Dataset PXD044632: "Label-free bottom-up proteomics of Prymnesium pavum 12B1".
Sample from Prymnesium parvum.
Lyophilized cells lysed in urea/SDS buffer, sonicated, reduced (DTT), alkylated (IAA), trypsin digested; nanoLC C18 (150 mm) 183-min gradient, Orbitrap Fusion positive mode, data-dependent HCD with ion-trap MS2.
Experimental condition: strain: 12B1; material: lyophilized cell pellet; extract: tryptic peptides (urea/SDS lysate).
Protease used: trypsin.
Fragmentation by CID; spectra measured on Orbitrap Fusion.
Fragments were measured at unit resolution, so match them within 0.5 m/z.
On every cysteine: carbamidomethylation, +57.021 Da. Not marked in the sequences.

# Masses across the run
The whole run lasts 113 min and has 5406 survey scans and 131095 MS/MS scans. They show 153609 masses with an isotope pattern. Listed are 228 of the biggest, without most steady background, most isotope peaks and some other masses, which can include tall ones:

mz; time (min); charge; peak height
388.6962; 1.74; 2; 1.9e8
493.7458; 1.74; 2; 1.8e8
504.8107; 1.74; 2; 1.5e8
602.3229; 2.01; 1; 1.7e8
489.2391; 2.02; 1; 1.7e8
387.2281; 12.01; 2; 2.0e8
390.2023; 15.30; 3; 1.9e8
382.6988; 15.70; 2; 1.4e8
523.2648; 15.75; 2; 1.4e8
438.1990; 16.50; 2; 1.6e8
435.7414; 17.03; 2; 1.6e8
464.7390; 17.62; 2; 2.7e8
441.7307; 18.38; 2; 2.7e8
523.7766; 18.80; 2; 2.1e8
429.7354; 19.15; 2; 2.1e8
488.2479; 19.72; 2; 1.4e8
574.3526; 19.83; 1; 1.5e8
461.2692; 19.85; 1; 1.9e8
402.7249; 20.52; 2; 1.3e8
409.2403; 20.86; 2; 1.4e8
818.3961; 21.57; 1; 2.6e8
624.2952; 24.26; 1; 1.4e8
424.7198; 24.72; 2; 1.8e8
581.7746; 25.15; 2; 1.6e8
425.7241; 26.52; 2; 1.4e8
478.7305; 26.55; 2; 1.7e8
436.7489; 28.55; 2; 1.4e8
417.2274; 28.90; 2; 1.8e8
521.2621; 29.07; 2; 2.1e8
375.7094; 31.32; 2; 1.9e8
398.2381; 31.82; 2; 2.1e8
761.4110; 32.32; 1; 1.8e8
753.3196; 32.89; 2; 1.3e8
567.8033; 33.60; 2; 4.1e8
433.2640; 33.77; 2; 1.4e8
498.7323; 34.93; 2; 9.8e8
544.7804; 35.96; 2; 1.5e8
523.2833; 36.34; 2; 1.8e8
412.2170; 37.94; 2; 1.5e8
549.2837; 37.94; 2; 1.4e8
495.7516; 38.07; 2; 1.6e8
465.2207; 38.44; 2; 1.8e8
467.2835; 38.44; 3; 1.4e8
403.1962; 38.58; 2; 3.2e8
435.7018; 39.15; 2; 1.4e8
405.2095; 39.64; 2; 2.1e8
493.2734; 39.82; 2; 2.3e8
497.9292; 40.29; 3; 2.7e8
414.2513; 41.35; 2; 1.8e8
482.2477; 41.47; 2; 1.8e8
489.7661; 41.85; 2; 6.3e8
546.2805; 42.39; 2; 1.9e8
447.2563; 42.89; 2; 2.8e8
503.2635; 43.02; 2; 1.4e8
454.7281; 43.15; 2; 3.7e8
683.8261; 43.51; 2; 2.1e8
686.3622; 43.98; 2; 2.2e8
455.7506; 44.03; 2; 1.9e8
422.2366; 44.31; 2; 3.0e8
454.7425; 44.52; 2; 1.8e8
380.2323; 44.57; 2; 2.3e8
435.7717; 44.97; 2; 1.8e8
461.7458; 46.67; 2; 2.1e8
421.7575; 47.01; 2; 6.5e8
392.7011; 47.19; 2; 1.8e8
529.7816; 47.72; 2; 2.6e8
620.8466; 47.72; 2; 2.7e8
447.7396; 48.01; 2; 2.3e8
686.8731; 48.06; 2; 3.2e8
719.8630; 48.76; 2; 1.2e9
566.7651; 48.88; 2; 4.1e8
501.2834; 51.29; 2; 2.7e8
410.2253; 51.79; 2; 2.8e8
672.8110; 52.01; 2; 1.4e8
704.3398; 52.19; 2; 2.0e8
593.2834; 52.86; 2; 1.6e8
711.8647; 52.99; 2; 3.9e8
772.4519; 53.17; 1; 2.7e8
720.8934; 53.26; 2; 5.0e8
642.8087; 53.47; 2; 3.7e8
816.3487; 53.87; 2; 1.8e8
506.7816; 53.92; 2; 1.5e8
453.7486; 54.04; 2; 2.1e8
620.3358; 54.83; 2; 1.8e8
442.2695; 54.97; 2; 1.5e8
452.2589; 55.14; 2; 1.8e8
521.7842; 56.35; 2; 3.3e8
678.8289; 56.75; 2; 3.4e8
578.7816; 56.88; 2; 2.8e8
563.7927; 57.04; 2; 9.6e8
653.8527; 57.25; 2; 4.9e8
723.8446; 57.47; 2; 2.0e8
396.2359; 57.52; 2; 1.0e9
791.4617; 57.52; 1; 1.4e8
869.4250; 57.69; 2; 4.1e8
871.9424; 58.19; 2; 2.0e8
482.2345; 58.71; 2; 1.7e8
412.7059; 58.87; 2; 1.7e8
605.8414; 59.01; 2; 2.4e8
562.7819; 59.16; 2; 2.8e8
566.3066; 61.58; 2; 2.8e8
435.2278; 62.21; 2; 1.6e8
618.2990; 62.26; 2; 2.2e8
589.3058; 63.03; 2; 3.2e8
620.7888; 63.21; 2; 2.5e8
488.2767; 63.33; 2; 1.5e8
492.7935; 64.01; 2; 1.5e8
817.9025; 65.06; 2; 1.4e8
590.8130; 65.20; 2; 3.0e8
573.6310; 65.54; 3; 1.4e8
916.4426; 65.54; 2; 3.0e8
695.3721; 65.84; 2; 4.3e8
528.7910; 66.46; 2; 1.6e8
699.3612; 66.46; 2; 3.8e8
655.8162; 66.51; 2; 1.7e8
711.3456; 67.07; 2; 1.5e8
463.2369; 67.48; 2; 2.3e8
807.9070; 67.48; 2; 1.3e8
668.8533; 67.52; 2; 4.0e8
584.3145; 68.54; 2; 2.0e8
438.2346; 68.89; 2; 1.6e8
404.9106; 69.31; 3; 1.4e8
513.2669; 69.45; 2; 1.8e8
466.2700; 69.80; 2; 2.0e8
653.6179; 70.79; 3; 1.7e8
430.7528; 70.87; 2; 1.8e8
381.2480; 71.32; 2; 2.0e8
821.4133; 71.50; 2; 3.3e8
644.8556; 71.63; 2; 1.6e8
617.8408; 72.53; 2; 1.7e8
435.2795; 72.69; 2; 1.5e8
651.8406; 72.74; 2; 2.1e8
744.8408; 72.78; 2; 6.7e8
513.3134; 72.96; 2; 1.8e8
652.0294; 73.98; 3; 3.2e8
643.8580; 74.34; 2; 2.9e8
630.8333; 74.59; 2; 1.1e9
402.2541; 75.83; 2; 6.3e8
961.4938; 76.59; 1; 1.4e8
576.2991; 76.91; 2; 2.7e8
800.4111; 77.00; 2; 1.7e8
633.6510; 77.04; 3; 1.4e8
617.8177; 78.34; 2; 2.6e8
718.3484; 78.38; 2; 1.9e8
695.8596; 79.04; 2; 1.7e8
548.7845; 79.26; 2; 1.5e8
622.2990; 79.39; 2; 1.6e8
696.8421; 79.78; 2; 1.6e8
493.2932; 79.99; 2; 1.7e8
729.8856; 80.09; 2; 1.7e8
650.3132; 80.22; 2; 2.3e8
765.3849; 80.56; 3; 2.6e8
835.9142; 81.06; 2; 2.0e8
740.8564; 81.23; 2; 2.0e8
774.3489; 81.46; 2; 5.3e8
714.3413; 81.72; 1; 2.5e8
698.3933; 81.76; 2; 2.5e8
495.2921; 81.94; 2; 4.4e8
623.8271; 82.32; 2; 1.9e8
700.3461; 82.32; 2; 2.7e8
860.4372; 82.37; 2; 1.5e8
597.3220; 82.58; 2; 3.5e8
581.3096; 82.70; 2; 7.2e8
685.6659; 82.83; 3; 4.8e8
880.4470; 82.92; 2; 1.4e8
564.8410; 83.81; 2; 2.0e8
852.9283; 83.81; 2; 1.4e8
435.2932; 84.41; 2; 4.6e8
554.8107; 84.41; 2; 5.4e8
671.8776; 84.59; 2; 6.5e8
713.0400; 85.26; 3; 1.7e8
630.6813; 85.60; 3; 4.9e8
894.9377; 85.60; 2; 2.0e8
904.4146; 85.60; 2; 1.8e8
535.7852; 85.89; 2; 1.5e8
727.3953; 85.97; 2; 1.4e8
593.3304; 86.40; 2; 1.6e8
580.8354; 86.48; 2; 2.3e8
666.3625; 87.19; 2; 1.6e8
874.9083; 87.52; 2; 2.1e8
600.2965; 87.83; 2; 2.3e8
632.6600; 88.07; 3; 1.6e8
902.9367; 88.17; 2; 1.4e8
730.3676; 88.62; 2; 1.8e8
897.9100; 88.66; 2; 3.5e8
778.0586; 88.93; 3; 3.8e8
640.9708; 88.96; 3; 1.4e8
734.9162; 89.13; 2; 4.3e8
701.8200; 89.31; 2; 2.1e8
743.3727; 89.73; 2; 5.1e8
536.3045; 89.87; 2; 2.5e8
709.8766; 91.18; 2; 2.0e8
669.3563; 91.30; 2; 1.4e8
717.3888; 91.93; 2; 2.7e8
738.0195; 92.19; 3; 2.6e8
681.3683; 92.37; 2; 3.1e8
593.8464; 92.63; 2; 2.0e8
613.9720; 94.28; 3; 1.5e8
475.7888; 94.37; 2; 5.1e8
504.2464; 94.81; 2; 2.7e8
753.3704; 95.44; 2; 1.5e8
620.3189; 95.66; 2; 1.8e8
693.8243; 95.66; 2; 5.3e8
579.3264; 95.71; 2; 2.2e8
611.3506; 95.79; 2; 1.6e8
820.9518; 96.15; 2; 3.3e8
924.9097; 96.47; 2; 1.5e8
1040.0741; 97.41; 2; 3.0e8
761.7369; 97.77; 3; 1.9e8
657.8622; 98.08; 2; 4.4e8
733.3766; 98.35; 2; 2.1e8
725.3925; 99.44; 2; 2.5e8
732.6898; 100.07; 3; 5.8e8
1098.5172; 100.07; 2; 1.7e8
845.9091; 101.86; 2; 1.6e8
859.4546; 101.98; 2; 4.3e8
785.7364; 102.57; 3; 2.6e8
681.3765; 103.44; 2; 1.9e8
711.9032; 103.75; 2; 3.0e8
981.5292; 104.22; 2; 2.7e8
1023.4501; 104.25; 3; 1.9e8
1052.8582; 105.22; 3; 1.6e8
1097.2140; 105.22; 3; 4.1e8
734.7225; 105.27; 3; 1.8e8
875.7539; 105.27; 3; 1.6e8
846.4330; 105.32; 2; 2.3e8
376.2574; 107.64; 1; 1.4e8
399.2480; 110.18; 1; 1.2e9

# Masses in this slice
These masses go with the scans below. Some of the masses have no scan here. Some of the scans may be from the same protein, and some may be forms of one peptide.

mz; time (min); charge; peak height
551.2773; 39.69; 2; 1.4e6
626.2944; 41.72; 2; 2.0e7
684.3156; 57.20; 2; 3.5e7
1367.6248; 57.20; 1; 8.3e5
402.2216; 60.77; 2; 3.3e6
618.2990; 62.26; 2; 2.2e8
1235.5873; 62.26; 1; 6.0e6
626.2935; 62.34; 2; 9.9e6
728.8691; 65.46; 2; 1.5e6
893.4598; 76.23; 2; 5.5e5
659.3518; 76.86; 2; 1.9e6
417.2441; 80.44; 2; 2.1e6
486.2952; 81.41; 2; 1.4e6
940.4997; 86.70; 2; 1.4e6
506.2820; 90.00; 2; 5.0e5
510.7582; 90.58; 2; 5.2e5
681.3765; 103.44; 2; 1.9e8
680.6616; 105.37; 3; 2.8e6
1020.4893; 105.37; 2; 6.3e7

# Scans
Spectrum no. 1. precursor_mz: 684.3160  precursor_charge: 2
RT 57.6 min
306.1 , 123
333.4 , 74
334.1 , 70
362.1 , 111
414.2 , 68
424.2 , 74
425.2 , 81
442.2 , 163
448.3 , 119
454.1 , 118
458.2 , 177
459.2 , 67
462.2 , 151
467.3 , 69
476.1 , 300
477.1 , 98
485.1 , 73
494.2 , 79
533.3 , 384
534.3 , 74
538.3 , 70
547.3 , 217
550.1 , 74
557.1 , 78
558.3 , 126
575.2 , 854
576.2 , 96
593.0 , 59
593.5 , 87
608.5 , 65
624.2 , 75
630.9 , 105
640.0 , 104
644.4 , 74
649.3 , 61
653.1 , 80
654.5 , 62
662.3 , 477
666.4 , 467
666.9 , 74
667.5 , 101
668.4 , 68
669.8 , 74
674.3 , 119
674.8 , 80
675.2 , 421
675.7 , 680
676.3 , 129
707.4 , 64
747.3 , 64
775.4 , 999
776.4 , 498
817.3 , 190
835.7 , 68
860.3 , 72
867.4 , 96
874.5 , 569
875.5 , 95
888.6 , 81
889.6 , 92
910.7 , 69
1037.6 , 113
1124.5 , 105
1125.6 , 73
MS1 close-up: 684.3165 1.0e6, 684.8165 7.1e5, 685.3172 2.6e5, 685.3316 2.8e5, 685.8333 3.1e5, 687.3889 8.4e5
Leading candidate: ENSYVLEAEGEK (secure)
Source protein: Chloroplast light harvesting protein (AB1Y20_021339, A0AB34JIF1)
Identified fragments: 462.2 -> y4+, 533.3 -> y5+, 662.3 -> y6+, 775.4 -> y7+, 874.5 -> y8+, 1037.6 -> y9+, 1124.5 -> y10+, 494.2 -> b4+, 644.4 -> y6-H2O+, 476.1 -> b4-H2O+, 575.2 -> b5-H2O+, 817.3 -> b7-H2O+, 675.7 -> p-H2O++, 534.3 -> y5+ 13C, 776.4 -> y7+ 13C, 875.5 -> y8+ 13C, 1125.6 -> y10+ 13C

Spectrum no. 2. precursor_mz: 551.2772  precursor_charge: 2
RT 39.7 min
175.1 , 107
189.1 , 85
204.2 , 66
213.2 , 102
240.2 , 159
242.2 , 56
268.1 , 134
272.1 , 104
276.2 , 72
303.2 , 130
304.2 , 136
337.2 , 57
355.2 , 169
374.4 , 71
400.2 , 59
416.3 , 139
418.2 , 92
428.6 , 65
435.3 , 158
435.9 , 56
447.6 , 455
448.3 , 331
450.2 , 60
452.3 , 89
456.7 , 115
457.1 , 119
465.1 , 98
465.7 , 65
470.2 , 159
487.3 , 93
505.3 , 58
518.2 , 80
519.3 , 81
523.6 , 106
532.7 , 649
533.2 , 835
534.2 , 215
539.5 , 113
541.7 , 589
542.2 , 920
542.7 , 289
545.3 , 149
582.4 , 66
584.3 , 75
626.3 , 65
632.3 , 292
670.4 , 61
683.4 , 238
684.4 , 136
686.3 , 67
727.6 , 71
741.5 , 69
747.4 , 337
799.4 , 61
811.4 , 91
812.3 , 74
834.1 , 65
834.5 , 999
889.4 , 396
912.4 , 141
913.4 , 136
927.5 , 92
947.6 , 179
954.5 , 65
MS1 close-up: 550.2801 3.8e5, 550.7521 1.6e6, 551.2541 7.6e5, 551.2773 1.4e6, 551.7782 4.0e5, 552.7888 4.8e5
Leading candidate: GPISDSEIQR (secure)
Source protein: Polyglutamine tract-binding protein 1 (AB1Y20_017628, A0AB34JMC3)
Identified fragments: 175.1 -> y1+, 303.2 -> y2+, 416.3 -> y3+, 545.3 -> y4+, 632.3 -> y5+, 747.4 -> y6+, 374.4 -> y6++, 834.5 -> y7+, 947.6 -> y8+, 268.1 -> b3+, 355.2 -> b4+, 470.2 -> b5+, 686.3 -> b7+, 799.4 -> b8+, 927.5 -> b9+, 337.2 -> b4-H2O+, 452.3 -> b5-H2O+, 240.2 -> a3+, 542.2 -> p-H2O++

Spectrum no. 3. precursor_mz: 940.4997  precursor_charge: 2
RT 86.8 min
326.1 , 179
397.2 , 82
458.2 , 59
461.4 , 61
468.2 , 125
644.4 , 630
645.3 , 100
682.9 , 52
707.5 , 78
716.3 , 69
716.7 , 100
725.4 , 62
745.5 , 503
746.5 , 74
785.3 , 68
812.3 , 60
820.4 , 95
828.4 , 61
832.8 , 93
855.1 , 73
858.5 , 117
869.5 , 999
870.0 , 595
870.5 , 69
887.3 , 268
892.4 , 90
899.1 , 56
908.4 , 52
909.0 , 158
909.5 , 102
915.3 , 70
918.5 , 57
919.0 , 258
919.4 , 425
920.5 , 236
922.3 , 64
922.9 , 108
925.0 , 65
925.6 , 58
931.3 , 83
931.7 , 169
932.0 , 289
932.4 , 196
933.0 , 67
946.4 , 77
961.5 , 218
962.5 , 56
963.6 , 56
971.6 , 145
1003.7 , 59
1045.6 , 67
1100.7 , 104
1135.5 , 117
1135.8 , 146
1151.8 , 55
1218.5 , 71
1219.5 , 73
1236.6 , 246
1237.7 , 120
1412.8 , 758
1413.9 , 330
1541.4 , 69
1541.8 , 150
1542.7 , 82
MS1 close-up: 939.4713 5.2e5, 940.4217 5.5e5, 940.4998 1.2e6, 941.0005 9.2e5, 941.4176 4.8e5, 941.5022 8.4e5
Leading candidate: AAPVEPTNELLTPTDLAK (probable)
Source protein: Polyglutamine tract-binding protein 1 (AB1Y20_017628, A0AB34JMC3)
Identified fragments: 644.4 -> y6+, 745.5 -> y7+, 858.5 -> y8+, 971.6 -> y9+, 1100.7 -> y10+, 1412.8 -> y13+, 1541.8 -> y14+, 869.5 -> y16++, 468.2 -> b5+, 909.5 -> b9+, 1135.5 -> b11+, 1236.6 -> b12+, 892.4 -> b9-NH3+, 1218.5 -> b12-H2O+, 1219.5 -> b12-NH3+, 931.7 -> p-H2O++, 932.4 -> p-NH3++, 645.3 -> y6+ 13C, 746.5 -> y7+ 13C, 1237.7 -> b12+ 13C, 1413.9 -> y13+ 13C, 1542.7 -> y14+ 13C

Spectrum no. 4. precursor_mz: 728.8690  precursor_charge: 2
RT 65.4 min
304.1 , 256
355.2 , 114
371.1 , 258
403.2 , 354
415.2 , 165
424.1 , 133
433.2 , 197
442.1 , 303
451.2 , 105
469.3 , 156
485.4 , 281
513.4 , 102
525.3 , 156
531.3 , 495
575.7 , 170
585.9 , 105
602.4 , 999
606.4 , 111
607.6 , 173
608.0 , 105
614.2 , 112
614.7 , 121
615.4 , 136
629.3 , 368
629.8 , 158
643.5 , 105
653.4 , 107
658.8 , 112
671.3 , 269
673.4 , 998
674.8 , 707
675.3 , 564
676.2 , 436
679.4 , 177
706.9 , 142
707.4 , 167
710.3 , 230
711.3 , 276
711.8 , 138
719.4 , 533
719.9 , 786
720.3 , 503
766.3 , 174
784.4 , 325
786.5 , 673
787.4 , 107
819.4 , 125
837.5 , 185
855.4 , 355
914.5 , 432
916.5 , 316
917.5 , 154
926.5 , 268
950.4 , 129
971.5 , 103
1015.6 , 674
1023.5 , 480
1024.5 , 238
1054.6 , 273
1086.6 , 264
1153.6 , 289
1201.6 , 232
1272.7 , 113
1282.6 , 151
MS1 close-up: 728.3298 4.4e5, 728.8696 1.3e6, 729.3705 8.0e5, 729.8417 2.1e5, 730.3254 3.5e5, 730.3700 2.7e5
Leading candidate: SPADATQLAAQVER (secure)
Source protein: Uncharacterized protein (AB1Y20_014849, A0AB34JZM5)
Identified fragments: 304.1 -> y2+, 403.2 -> y3+, 531.3 -> y4+, 602.4 -> y5+, 673.4 -> y6+, 786.5 -> y7+, 914.5 -> y8+, 1015.6 -> y9+, 1086.6 -> y10+, 1201.6 -> y11+, 1272.7 -> y12+, 371.1 -> b4+, 442.1 -> b5+, 671.3 -> b7+, 784.4 -> b8+, 855.4 -> b9+, 926.5 -> b10+, 1054.6 -> b11+, 1153.6 -> b12+, 1282.6 -> b13+, 424.1 -> b5-H2O+, 525.3 -> b6-H2O+, 653.4 -> b7-H2O+, 766.3 -> b8-H2O+, 837.5 -> b9-H2O+, 719.9 -> p-H2O++, 787.4 -> y7+ 13C

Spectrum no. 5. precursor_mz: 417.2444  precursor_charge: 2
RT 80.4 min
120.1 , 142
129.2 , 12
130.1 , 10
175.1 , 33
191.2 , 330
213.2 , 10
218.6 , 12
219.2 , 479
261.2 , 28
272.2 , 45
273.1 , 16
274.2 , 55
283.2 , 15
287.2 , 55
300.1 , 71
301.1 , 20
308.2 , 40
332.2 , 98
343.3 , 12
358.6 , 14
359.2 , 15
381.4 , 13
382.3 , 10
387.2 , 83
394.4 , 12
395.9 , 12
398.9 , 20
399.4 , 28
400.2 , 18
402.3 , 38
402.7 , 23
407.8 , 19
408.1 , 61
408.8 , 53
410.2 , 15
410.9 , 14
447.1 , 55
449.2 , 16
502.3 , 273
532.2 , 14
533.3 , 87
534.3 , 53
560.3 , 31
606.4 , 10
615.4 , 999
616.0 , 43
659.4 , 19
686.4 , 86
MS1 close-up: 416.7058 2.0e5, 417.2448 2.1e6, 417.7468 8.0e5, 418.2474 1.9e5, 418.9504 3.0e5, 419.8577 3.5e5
Leading candidate: FALDIVR (secure)
Source protein: Uncharacterized protein (AB1Y20_014849, A0AB34JZM5)
Identified fragments: 175.1 -> y1+, 274.2 -> y2+, 387.2 -> y3+, 502.3 -> y4+, 615.4 -> y5+, 308.2 -> y5++, 686.4 -> y6+, 219.2 -> b2+, 332.2 -> b3+, 447.1 -> b4+, 560.3 -> b5+, 191.2 -> a2+

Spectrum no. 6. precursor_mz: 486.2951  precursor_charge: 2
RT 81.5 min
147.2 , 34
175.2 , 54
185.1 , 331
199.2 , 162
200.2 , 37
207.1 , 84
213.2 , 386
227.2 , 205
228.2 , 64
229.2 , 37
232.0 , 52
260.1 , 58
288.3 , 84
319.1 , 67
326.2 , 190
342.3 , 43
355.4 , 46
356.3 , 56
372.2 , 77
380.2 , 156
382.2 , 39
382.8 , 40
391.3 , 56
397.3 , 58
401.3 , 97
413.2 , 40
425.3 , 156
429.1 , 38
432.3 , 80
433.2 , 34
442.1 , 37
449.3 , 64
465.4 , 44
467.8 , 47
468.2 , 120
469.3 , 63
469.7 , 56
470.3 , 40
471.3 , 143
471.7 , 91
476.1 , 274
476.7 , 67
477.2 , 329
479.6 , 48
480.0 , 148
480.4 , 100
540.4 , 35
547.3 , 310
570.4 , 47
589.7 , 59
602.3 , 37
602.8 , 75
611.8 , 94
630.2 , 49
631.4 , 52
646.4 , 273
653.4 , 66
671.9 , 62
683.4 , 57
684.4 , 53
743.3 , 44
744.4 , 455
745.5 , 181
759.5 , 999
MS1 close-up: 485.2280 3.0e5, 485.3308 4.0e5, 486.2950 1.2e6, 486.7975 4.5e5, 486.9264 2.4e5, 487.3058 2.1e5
Leading candidate: LVLVDLSGR (secure)
Source protein: Uncharacterized protein (AB1Y20_014849, A0AB34JZM5)
Identified fragments: 175.2 -> y1+, 319.1 -> y3+, 432.3 -> y4+, 547.3 -> y5+, 646.4 -> y6+, 759.5 -> y7+, 380.2 -> y7++, 213.2 -> b2+, 326.2 -> b3+, 425.3 -> b4+, 540.4 -> b5+, 653.4 -> b6+, 185.1 -> a2+, 477.2 -> p-H2O++

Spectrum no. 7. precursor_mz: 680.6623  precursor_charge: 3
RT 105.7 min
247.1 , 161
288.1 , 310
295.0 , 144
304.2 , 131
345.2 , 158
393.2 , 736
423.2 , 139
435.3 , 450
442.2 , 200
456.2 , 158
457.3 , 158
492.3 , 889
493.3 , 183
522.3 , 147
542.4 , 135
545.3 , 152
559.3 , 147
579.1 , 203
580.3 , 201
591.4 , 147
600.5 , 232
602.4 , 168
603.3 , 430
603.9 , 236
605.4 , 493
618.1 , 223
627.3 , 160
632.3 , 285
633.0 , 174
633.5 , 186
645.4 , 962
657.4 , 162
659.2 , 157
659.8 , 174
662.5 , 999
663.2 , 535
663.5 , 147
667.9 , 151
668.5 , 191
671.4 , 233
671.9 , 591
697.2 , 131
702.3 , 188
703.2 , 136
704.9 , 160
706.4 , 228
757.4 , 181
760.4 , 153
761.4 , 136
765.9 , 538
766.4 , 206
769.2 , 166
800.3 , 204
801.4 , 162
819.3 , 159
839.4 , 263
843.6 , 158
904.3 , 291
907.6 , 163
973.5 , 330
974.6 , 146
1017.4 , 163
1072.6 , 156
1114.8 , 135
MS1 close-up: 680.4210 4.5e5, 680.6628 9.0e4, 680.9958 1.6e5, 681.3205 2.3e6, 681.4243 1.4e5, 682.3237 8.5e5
Leading candidate: LGEGEFWGDSNAATIGFLR (probable)
Source protein: Chloroplast light harvesting protein (AB1Y20_021339, A0AB34JIF1)
Identified fragments: 288.1 -> y2+, 435.3 -> y3+, 492.3 -> y4+, 605.4 -> y5+, 706.4 -> y6+, 819.3 -> b7+, 632.3 -> b12++, 667.9 -> b13++, 765.9 -> b15-H2O++, 493.3 -> y4+ 13C

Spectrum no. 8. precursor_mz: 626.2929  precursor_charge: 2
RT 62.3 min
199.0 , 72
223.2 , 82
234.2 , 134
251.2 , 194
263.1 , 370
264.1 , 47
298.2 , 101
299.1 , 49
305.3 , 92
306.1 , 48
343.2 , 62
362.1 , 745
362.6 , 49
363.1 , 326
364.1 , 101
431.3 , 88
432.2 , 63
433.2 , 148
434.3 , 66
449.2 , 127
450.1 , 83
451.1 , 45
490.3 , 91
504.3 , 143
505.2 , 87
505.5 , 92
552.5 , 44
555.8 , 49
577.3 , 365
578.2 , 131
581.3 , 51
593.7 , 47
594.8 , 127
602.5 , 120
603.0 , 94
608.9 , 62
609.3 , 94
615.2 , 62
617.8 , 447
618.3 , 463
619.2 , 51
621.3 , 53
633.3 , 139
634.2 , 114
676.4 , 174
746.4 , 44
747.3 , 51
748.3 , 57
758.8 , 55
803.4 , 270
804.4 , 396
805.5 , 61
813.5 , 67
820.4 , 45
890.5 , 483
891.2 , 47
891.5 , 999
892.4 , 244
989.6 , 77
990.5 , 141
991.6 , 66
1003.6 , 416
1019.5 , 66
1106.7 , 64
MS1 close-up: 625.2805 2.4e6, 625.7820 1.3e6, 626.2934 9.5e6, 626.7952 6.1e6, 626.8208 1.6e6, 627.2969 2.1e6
Leading candidate: M(+15.99)DVSGLEAQASK (secure)
Source protein: Chloroplast light harvesting protein (AB1Y20_021339, A0AB34JIF1)
Identified fragments: 234.2 -> y2+, 305.3 -> y3+, 433.2 -> y4+, 504.3 -> y5+, 633.3 -> y6+, 746.4 -> y7+, 803.4 -> y8+, 890.5 -> y9+, 989.6 -> y10+, 263.1 -> b2+, 362.1 -> b3+, 449.2 -> b4+, 748.3 -> b7+, 431.3 -> b4-H2O+, 990.5 -> a10+, 617.8 -> p-H2O++, 618.3 -> p-NH3++

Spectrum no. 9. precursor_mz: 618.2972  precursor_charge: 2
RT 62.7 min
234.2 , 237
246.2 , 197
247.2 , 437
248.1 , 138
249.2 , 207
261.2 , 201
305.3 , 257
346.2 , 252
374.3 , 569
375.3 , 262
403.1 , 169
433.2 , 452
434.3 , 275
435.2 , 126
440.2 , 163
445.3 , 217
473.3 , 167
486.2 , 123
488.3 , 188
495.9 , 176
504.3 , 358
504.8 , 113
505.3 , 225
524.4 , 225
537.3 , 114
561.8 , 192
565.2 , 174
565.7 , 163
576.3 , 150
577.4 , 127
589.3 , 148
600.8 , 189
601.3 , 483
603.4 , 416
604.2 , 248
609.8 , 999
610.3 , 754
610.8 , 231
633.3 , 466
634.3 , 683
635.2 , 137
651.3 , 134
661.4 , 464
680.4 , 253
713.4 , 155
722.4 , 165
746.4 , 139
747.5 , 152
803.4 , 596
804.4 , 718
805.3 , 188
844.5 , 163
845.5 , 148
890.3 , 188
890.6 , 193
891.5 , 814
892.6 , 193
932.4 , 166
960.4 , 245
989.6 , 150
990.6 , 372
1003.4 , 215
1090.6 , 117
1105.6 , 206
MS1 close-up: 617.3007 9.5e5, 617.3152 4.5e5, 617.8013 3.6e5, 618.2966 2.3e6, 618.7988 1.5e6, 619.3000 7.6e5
Against scan 8, this peptide measures about 15.99 Da lighter. Recurring here: that scan's y2+, y3+, y5+, y6+, y7+, y8+, y9+ and y10+. Moved by the same mass: that scan's b2+ to 247.2, b3+ to 346.2, b4+ to 433.2.
Leading candidate: MDVSGLEAQASK (secure)
Source protein: Chloroplast light harvesting protein (AB1Y20_021339, A0AB34JIF1)
Identified fragments: 234.2 -> y2+, 305.3 -> y3+, 504.3 -> y5+, 633.3 -> y6+, 746.4 -> y7+, 803.4 -> y8+, 890.3 -> y9+, 989.6 -> y10+, 247.2 -> b2+, 346.2 -> b3+, 433.2 -> b4+, 603.4 -> b6+, 609.8 -> p-H2O++

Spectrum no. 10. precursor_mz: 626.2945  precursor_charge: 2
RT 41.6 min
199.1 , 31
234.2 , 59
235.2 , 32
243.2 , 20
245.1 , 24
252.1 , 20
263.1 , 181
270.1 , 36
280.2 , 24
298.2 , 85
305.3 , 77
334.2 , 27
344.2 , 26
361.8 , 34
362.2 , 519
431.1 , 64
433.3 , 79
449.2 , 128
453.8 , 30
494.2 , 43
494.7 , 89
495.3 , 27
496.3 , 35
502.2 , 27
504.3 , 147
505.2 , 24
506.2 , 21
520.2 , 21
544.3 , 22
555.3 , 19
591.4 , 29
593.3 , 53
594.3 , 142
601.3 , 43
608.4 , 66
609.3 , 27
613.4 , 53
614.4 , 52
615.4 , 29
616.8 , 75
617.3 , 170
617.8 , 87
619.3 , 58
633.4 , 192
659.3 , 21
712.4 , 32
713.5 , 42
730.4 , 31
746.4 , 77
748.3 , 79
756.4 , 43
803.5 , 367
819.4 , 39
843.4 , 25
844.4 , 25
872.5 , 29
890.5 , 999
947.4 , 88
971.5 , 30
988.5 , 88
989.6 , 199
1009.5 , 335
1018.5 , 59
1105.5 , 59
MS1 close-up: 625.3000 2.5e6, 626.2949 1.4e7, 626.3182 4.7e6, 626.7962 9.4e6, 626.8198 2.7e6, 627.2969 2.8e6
The same precursor as scan 8, but 21 min earlier. Shared peaks include scan 8's y3+, y4+, y5+, y6+, y7+, y8+, y9+ and y10+.
Leading candidate: M(+15.99)DVSGLEAQASK (secure)
Source protein: Chloroplast light harvesting protein (AB1Y20_021339, A0AB34JIF1)
Identified fragments: 234.2 -> y2+, 305.3 -> y3+, 433.3 -> y4+, 504.3 -> y5+, 633.4 -> y6+, 746.4 -> y7+, 803.5 -> y8+, 890.5 -> y9+, 989.6 -> y10+, 263.1 -> b2+, 362.2 -> b3+, 449.2 -> b4+, 619.3 -> b6+, 748.3 -> b7+, 819.4 -> b8+, 947.4 -> b9+, 1018.5 -> b10+, 1105.5 -> b11+, 872.5 -> y9-H2O+, 971.5 -> y10-H2O+, 245.1 -> b2-H2O+, 344.2 -> b3-H2O+, 431.1 -> b4-H2O+, 601.3 -> b6-H2O+, 730.4 -> b7-H2O+, 334.2 -> a3+, 591.4 -> a6+, 617.3 -> p-H2O++, 505.2 -> y5+ 13C

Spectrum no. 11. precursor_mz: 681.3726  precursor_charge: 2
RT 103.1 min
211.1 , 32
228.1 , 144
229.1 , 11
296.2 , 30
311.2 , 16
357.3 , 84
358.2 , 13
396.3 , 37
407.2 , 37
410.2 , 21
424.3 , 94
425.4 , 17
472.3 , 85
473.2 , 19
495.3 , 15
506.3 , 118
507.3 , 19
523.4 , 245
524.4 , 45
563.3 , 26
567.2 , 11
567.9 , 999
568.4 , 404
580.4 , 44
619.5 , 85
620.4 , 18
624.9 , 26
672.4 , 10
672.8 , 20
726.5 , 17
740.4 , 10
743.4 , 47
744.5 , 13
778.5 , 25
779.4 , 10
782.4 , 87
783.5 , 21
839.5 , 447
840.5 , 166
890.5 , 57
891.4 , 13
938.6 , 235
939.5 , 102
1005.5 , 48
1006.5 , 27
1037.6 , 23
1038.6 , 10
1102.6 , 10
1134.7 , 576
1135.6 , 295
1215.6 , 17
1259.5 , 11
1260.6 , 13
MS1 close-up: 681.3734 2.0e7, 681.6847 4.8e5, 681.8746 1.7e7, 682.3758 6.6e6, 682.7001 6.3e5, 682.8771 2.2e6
Leading candidate: LNPVVGYFDPLK (secure)
Source protein: Chloroplast light harvesting protein (AB1Y20_021339, A0AB34JIF1)
Identified fragments: 357.3 -> y3+, 472.3 -> y4+, 619.5 -> y5+, 782.4 -> y6+, 839.5 -> y7+, 938.6 -> y8+, 1037.6 -> y9+, 1134.7 -> y10+, 567.9 -> y10++, 624.9 -> y11++, 228.1 -> b2+, 424.3 -> b4+, 523.4 -> b5+, 580.4 -> b6+, 743.4 -> b7+, 890.5 -> b8+, 1005.5 -> b9+, 1102.6 -> b10+, 1215.6 -> b11+, 211.1 -> b2-NH3+, 407.2 -> b4-NH3+, 506.3 -> b5-NH3+, 563.3 -> b6-NH3+, 396.3 -> a4+, 358.2 -> y3+ 13C, 425.4 -> b4+ 13C, 473.2 -> y4+ 13C, 507.3 -> b5-NH3+ 13C, 524.4 -> b5+ 13C, 620.4 -> y5+ 13C, 744.5 -> b7+ 13C, 783.5 -> y6+ 13C, 840.5 -> y7+ 13C, 891.4 -> b8+ 13C, 939.5 -> y8+ 13C, 1006.5 -> b9+ 13C, 1038.6 -> y9+ 13C, 1135.6 -> y10+ 13C

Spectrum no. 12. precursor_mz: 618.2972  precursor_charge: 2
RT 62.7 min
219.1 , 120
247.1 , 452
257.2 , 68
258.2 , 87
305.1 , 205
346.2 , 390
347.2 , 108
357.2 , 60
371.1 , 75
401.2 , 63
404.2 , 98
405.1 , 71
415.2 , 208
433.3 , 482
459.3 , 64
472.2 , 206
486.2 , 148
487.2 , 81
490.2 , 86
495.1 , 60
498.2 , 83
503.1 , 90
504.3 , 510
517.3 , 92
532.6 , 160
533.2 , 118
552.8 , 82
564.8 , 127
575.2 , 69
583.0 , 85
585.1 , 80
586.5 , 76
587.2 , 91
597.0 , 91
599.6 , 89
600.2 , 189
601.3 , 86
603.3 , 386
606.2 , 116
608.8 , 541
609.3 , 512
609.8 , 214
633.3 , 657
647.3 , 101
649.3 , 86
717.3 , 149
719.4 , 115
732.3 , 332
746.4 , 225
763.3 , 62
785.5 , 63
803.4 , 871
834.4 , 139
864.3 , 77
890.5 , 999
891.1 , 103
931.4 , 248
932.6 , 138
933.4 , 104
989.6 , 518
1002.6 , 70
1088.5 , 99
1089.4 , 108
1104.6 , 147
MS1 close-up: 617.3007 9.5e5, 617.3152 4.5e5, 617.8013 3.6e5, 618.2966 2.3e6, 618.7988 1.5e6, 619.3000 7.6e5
The same precursor as scan 9 and at about the same time. Shared peaks include that scan's b6+, y3+, y5+, y6+, y7+, y8+, y9+ and y10+.
Leading candidate: MDVSGLEAQASK (secure)
Source protein: Chloroplast light harvesting protein (AB1Y20_021339, A0AB34JIF1)
Identified fragments: 305.1 -> y3+, 433.3 -> y4+, 504.3 -> y5+, 633.3 -> y6+, 746.4 -> y7+, 803.4 -> y8+, 890.5 -> y9+, 989.6 -> y10+, 1104.6 -> y11+, 552.8 -> y11++, 247.1 -> b2+, 346.2 -> b3+, 490.2 -> b5+, 603.3 -> b6+, 732.3 -> b7+, 931.4 -> b9+, 1002.6 -> b10+, 1089.4 -> b11+, 472.2 -> b5-H2O+, 219.1 -> a2+, 575.2 -> a6+, 415.2 -> b4-H2O+ or y4-H2O+, 609.3 -> p-H2O++, 932.6 -> b9+ 13C

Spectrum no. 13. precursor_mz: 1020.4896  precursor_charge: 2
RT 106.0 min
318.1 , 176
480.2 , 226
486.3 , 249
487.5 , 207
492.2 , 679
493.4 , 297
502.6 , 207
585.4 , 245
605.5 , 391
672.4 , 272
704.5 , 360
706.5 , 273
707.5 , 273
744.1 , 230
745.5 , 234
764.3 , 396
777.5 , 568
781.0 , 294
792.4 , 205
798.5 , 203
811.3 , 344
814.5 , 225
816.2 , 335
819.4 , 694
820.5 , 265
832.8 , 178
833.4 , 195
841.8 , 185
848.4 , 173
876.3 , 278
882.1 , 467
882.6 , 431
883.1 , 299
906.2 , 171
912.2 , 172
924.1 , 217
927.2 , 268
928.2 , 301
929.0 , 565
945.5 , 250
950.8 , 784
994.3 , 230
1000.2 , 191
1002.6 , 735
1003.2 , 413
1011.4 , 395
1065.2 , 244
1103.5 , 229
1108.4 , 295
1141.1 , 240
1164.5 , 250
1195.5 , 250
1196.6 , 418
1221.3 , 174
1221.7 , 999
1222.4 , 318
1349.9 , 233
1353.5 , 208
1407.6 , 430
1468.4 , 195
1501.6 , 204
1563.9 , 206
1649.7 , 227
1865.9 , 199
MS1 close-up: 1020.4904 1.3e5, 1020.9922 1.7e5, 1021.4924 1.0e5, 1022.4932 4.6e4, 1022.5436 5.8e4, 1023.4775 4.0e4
The same neutral mass as scan 7, at another charge and at about the same time. Recurring here: scan 7's b7+, y4+, y5+ and y6+.
Leading candidate: LGEGEFWGDSNAATIGFLR (secure)
Source protein: Chloroplast light harvesting protein (AB1Y20_021339, A0AB34JIF1)
Identified fragments: 492.2 -> y4+, 605.5 -> y5+, 706.5 -> y6+, 777.5 -> y7+, 1164.5 -> y11+, 1221.7 -> y12+, 1407.6 -> y13+, 704.5 -> y13++, 486.3 -> b5+, 819.4 -> b7+, 876.3 -> b8+, 1865.9 -> b18+, 945.5 -> y9-NH3+, 848.4 -> y8+ or a8+, 1011.4 -> p-H2O++, 493.4 -> y4+ 13C, 820.5 -> b7+ 13C

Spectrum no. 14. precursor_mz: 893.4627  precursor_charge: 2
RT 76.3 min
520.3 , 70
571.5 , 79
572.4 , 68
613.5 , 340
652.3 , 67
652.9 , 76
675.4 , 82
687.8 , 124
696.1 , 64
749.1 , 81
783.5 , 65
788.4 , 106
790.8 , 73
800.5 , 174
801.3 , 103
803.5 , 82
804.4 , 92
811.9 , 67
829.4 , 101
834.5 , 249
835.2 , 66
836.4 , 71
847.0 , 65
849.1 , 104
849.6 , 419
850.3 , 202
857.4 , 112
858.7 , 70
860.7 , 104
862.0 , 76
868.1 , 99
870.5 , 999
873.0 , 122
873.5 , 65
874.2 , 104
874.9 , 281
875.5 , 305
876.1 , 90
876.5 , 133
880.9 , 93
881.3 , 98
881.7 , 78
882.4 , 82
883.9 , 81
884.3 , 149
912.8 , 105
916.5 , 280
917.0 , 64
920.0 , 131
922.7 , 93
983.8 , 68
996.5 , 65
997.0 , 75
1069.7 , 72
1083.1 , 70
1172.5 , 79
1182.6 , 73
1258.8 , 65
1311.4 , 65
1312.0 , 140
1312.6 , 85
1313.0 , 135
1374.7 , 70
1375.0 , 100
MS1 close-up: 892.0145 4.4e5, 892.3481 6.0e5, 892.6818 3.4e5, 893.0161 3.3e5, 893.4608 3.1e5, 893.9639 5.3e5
Leading candidate: LQSFQAQLPPGVSNSGR (uncertain)
Source protein: PDZ domain-containing protein (AB1Y20_022178, A0AB34JI00), if the peptide is right
Identified fragments: 520.3 -> y5+, 870.5 -> y9+, 1182.6 -> y12+, 675.4 -> b6+, 803.5 -> b7+, 916.5 -> b8+, 996.5 -> b9-NH3+, 884.3 -> p-H2O++

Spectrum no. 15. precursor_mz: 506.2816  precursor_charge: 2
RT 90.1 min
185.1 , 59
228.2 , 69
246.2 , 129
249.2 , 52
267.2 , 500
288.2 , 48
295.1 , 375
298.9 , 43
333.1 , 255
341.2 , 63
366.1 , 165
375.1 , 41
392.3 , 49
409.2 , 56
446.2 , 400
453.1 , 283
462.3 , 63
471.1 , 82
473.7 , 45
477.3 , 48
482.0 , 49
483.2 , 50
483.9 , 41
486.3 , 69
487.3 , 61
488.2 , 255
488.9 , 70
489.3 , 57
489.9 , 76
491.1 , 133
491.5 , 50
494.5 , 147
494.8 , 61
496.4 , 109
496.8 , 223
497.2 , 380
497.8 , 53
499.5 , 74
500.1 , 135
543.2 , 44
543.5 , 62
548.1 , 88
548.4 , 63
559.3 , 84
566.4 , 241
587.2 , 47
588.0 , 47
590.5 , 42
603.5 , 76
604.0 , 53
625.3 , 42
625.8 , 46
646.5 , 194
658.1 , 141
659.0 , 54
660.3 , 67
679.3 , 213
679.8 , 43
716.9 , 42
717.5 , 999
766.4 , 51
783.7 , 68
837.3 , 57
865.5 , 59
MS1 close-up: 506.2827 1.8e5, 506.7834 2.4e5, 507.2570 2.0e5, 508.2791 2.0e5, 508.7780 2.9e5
Leading candidate: FFASLLSAR (secure)
Source protein: Adenylate kinase (AB1Y20_000904, A0AB34K9I3)
Identified fragments: 246.2 -> y2+, 333.1 -> y3+, 446.2 -> y4+, 559.3 -> y5+, 646.5 -> y6+, 717.5 -> y7+, 295.1 -> b2+, 366.1 -> b3+, 453.1 -> b4+, 566.4 -> b5+, 679.3 -> b6+, 766.4 -> b7+, 267.2 -> a2+, 497.2 -> p-H2O++

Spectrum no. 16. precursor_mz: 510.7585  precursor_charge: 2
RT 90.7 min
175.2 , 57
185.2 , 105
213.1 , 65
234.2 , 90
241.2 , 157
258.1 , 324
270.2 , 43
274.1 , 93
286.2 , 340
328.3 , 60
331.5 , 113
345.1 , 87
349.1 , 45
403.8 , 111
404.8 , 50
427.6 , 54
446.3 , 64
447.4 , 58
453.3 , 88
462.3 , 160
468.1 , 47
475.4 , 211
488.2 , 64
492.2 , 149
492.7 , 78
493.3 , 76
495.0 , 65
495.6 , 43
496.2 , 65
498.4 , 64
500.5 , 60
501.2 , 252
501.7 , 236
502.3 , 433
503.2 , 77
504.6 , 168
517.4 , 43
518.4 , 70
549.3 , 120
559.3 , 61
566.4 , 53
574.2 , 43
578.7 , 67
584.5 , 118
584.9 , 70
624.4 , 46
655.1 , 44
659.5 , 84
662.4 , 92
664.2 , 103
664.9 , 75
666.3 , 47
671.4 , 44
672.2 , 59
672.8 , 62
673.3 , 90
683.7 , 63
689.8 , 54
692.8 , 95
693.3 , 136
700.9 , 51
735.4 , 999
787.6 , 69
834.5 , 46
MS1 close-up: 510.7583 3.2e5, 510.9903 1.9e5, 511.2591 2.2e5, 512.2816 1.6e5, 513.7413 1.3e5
Leading candidate: WVWSLDSK (secure)
Source protein: PDZ domain-containing protein (AB1Y20_022178, A0AB34JI00)
Identified fragments: 234.2 -> y2+, 349.1 -> y3+, 462.3 -> y4+, 549.3 -> y5+, 735.4 -> y6+, 834.5 -> y7+, 286.2 -> b2+, 559.3 -> b4+, 258.1 -> a2+, 502.3 -> p-H2O++

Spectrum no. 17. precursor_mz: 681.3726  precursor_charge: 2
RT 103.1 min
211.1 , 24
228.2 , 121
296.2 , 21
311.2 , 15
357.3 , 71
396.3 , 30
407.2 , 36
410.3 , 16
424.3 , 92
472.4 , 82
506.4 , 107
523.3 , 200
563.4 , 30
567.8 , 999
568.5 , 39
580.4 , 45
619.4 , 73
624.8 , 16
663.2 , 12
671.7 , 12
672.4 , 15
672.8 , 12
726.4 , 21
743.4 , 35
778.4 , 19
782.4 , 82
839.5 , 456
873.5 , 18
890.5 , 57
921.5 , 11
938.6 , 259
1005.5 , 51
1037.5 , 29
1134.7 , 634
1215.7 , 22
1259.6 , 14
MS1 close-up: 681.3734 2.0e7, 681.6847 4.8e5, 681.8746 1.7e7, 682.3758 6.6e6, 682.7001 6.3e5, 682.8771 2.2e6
Same precursor as scan 11 and at about the same time. Recurring here: scan 11's y4+, y5+, y6+, y7+, y8+, y9+, y10+ and y10++.
Leading candidate: LNPVVGYFDPLK (secure)
Source protein: Chloroplast light harvesting protein (AB1Y20_021339, A0AB34JIF1)
Identified fragments: 357.3 -> y3+, 472.4 -> y4+, 619.4 -> y5+, 782.4 -> y6+, 839.5 -> y7+, 938.6 -> y8+, 1037.5 -> y9+, 1134.7 -> y10+, 567.8 -> y10++, 228.2 -> b2+, 424.3 -> b4+, 523.3 -> b5+, 580.4 -> b6+, 743.4 -> b7+, 890.5 -> b8+, 1005.5 -> b9+, 1215.7 -> b11+, 921.5 -> y8-NH3+, 211.1 -> b2-NH3+, 407.2 -> b4-NH3+, 506.4 -> b5-NH3+, 563.4 -> b6-NH3+, 726.4 -> b7-NH3+, 873.5 -> b8-NH3+, 396.3 -> a4+

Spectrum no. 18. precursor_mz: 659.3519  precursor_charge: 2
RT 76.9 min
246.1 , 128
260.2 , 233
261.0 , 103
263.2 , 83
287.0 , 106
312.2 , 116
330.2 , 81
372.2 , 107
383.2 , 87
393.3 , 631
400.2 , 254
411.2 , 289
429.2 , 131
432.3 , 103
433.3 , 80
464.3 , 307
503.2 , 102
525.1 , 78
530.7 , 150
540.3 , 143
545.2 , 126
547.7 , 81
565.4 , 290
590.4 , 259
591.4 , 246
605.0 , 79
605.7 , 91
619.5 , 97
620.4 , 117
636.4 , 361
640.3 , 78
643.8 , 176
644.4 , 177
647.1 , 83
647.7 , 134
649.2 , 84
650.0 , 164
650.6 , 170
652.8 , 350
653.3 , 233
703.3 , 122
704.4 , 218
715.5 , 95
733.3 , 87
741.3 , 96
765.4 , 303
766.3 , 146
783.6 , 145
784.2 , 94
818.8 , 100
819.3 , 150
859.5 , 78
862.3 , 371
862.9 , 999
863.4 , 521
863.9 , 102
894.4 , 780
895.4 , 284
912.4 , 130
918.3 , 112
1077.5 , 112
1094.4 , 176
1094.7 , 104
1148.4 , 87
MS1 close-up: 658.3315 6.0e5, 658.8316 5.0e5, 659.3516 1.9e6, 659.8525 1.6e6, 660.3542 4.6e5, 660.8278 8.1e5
Leading candidate: no reliable match

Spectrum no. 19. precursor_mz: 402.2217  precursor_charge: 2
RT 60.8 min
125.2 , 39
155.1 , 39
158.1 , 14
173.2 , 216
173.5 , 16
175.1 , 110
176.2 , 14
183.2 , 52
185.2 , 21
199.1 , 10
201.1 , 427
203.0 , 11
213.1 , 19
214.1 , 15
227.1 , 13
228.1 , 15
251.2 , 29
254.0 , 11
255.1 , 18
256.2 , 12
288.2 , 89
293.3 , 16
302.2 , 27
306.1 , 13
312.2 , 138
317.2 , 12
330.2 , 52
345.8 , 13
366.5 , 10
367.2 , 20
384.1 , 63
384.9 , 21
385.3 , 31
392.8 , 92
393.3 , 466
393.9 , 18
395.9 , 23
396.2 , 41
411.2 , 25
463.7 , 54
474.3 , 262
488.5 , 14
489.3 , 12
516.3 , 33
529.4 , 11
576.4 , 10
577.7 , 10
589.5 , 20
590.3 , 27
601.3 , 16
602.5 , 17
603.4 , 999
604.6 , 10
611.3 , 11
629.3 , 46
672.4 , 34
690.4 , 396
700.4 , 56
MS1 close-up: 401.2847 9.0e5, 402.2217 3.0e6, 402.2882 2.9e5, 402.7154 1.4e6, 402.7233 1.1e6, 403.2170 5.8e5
Leading candidate: unknown

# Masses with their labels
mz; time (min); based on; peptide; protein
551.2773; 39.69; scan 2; GPISDSEIQR; Polyglutamine tract-binding protein 1 (A0AB34JMC3)
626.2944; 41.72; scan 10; M(+15.99)DVSGLEAQASK; Chloroplast light harvesting protein (A0AB34JIF1)
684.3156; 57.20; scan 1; ENSYVLEAEGEK; Chloroplast light harvesting protein (A0AB34JIF1)
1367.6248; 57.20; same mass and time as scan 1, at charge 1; ENSYVLEAEGEK; Chloroplast light harvesting protein (A0AB34JIF1)
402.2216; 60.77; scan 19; unknown; -
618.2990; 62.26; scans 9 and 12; MDVSGLEAQASK; Chloroplast light harvesting protein (A0AB34JIF1)
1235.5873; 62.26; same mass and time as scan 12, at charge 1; MDVSGLEAQASK; Chloroplast light harvesting protein (A0AB34JIF1)
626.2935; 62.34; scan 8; M(+15.99)DVSGLEAQASK; Chloroplast light harvesting protein (A0AB34JIF1)
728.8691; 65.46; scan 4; SPADATQLAAQVER; Uncharacterized protein (A0AB34JZM5)
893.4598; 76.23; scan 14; LQSFQAQLPPGVSNSGR (uncertain); PDZ domain-containing protein (A0AB34JI00), if the peptide is right
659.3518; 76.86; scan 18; unknown; -
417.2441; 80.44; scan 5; FALDIVR; Uncharacterized protein (A0AB34JZM5)
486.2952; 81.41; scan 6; LVLVDLSGR; Uncharacterized protein (A0AB34JZM5)
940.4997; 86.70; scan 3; AAPVEPTNELLTPTDLAK; Polyglutamine tract-binding protein 1 (A0AB34JMC3)
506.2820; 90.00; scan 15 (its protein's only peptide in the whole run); FFASLLSAR; Adenylate kinase (A0AB34K9I3) (rests on one peptide)
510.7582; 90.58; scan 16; WVWSLDSK; PDZ domain-containing protein (A0AB34JI00)
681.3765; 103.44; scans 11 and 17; LNPVVGYFDPLK; Chloroplast light harvesting protein (A0AB34JIF1)
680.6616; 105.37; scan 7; LGEGEFWGDSNAATIGFLR; Chloroplast light harvesting protein (A0AB34JIF1)
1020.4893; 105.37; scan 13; LGEGEFWGDSNAATIGFLR; Chloroplast light harvesting protein (A0AB34JIF1)

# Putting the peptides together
- Scans 1, 7, 8, 9, 10, 11, 12, 13 and 17: 4 peptides of Chloroplast light harvesting protein (AB1Y20_021339, A0AB34JIF1). These scans cover residues 25-67 and 135-146 of its 242 residues.
- Scans 2 and 3: 2 peptides of Polyglutamine tract-binding protein 1 (AB1Y20_017628, A0AB34JMC3). These scans cover residues 158-167 and 656-673 of its 703 residues.
- Scans 4, 5 and 6: 3 peptides of Uncharacterized protein (AB1Y20_014849, A0AB34JZM5). These scans cover residues 17-30, 314-320 and 437-445 of its 721 residues.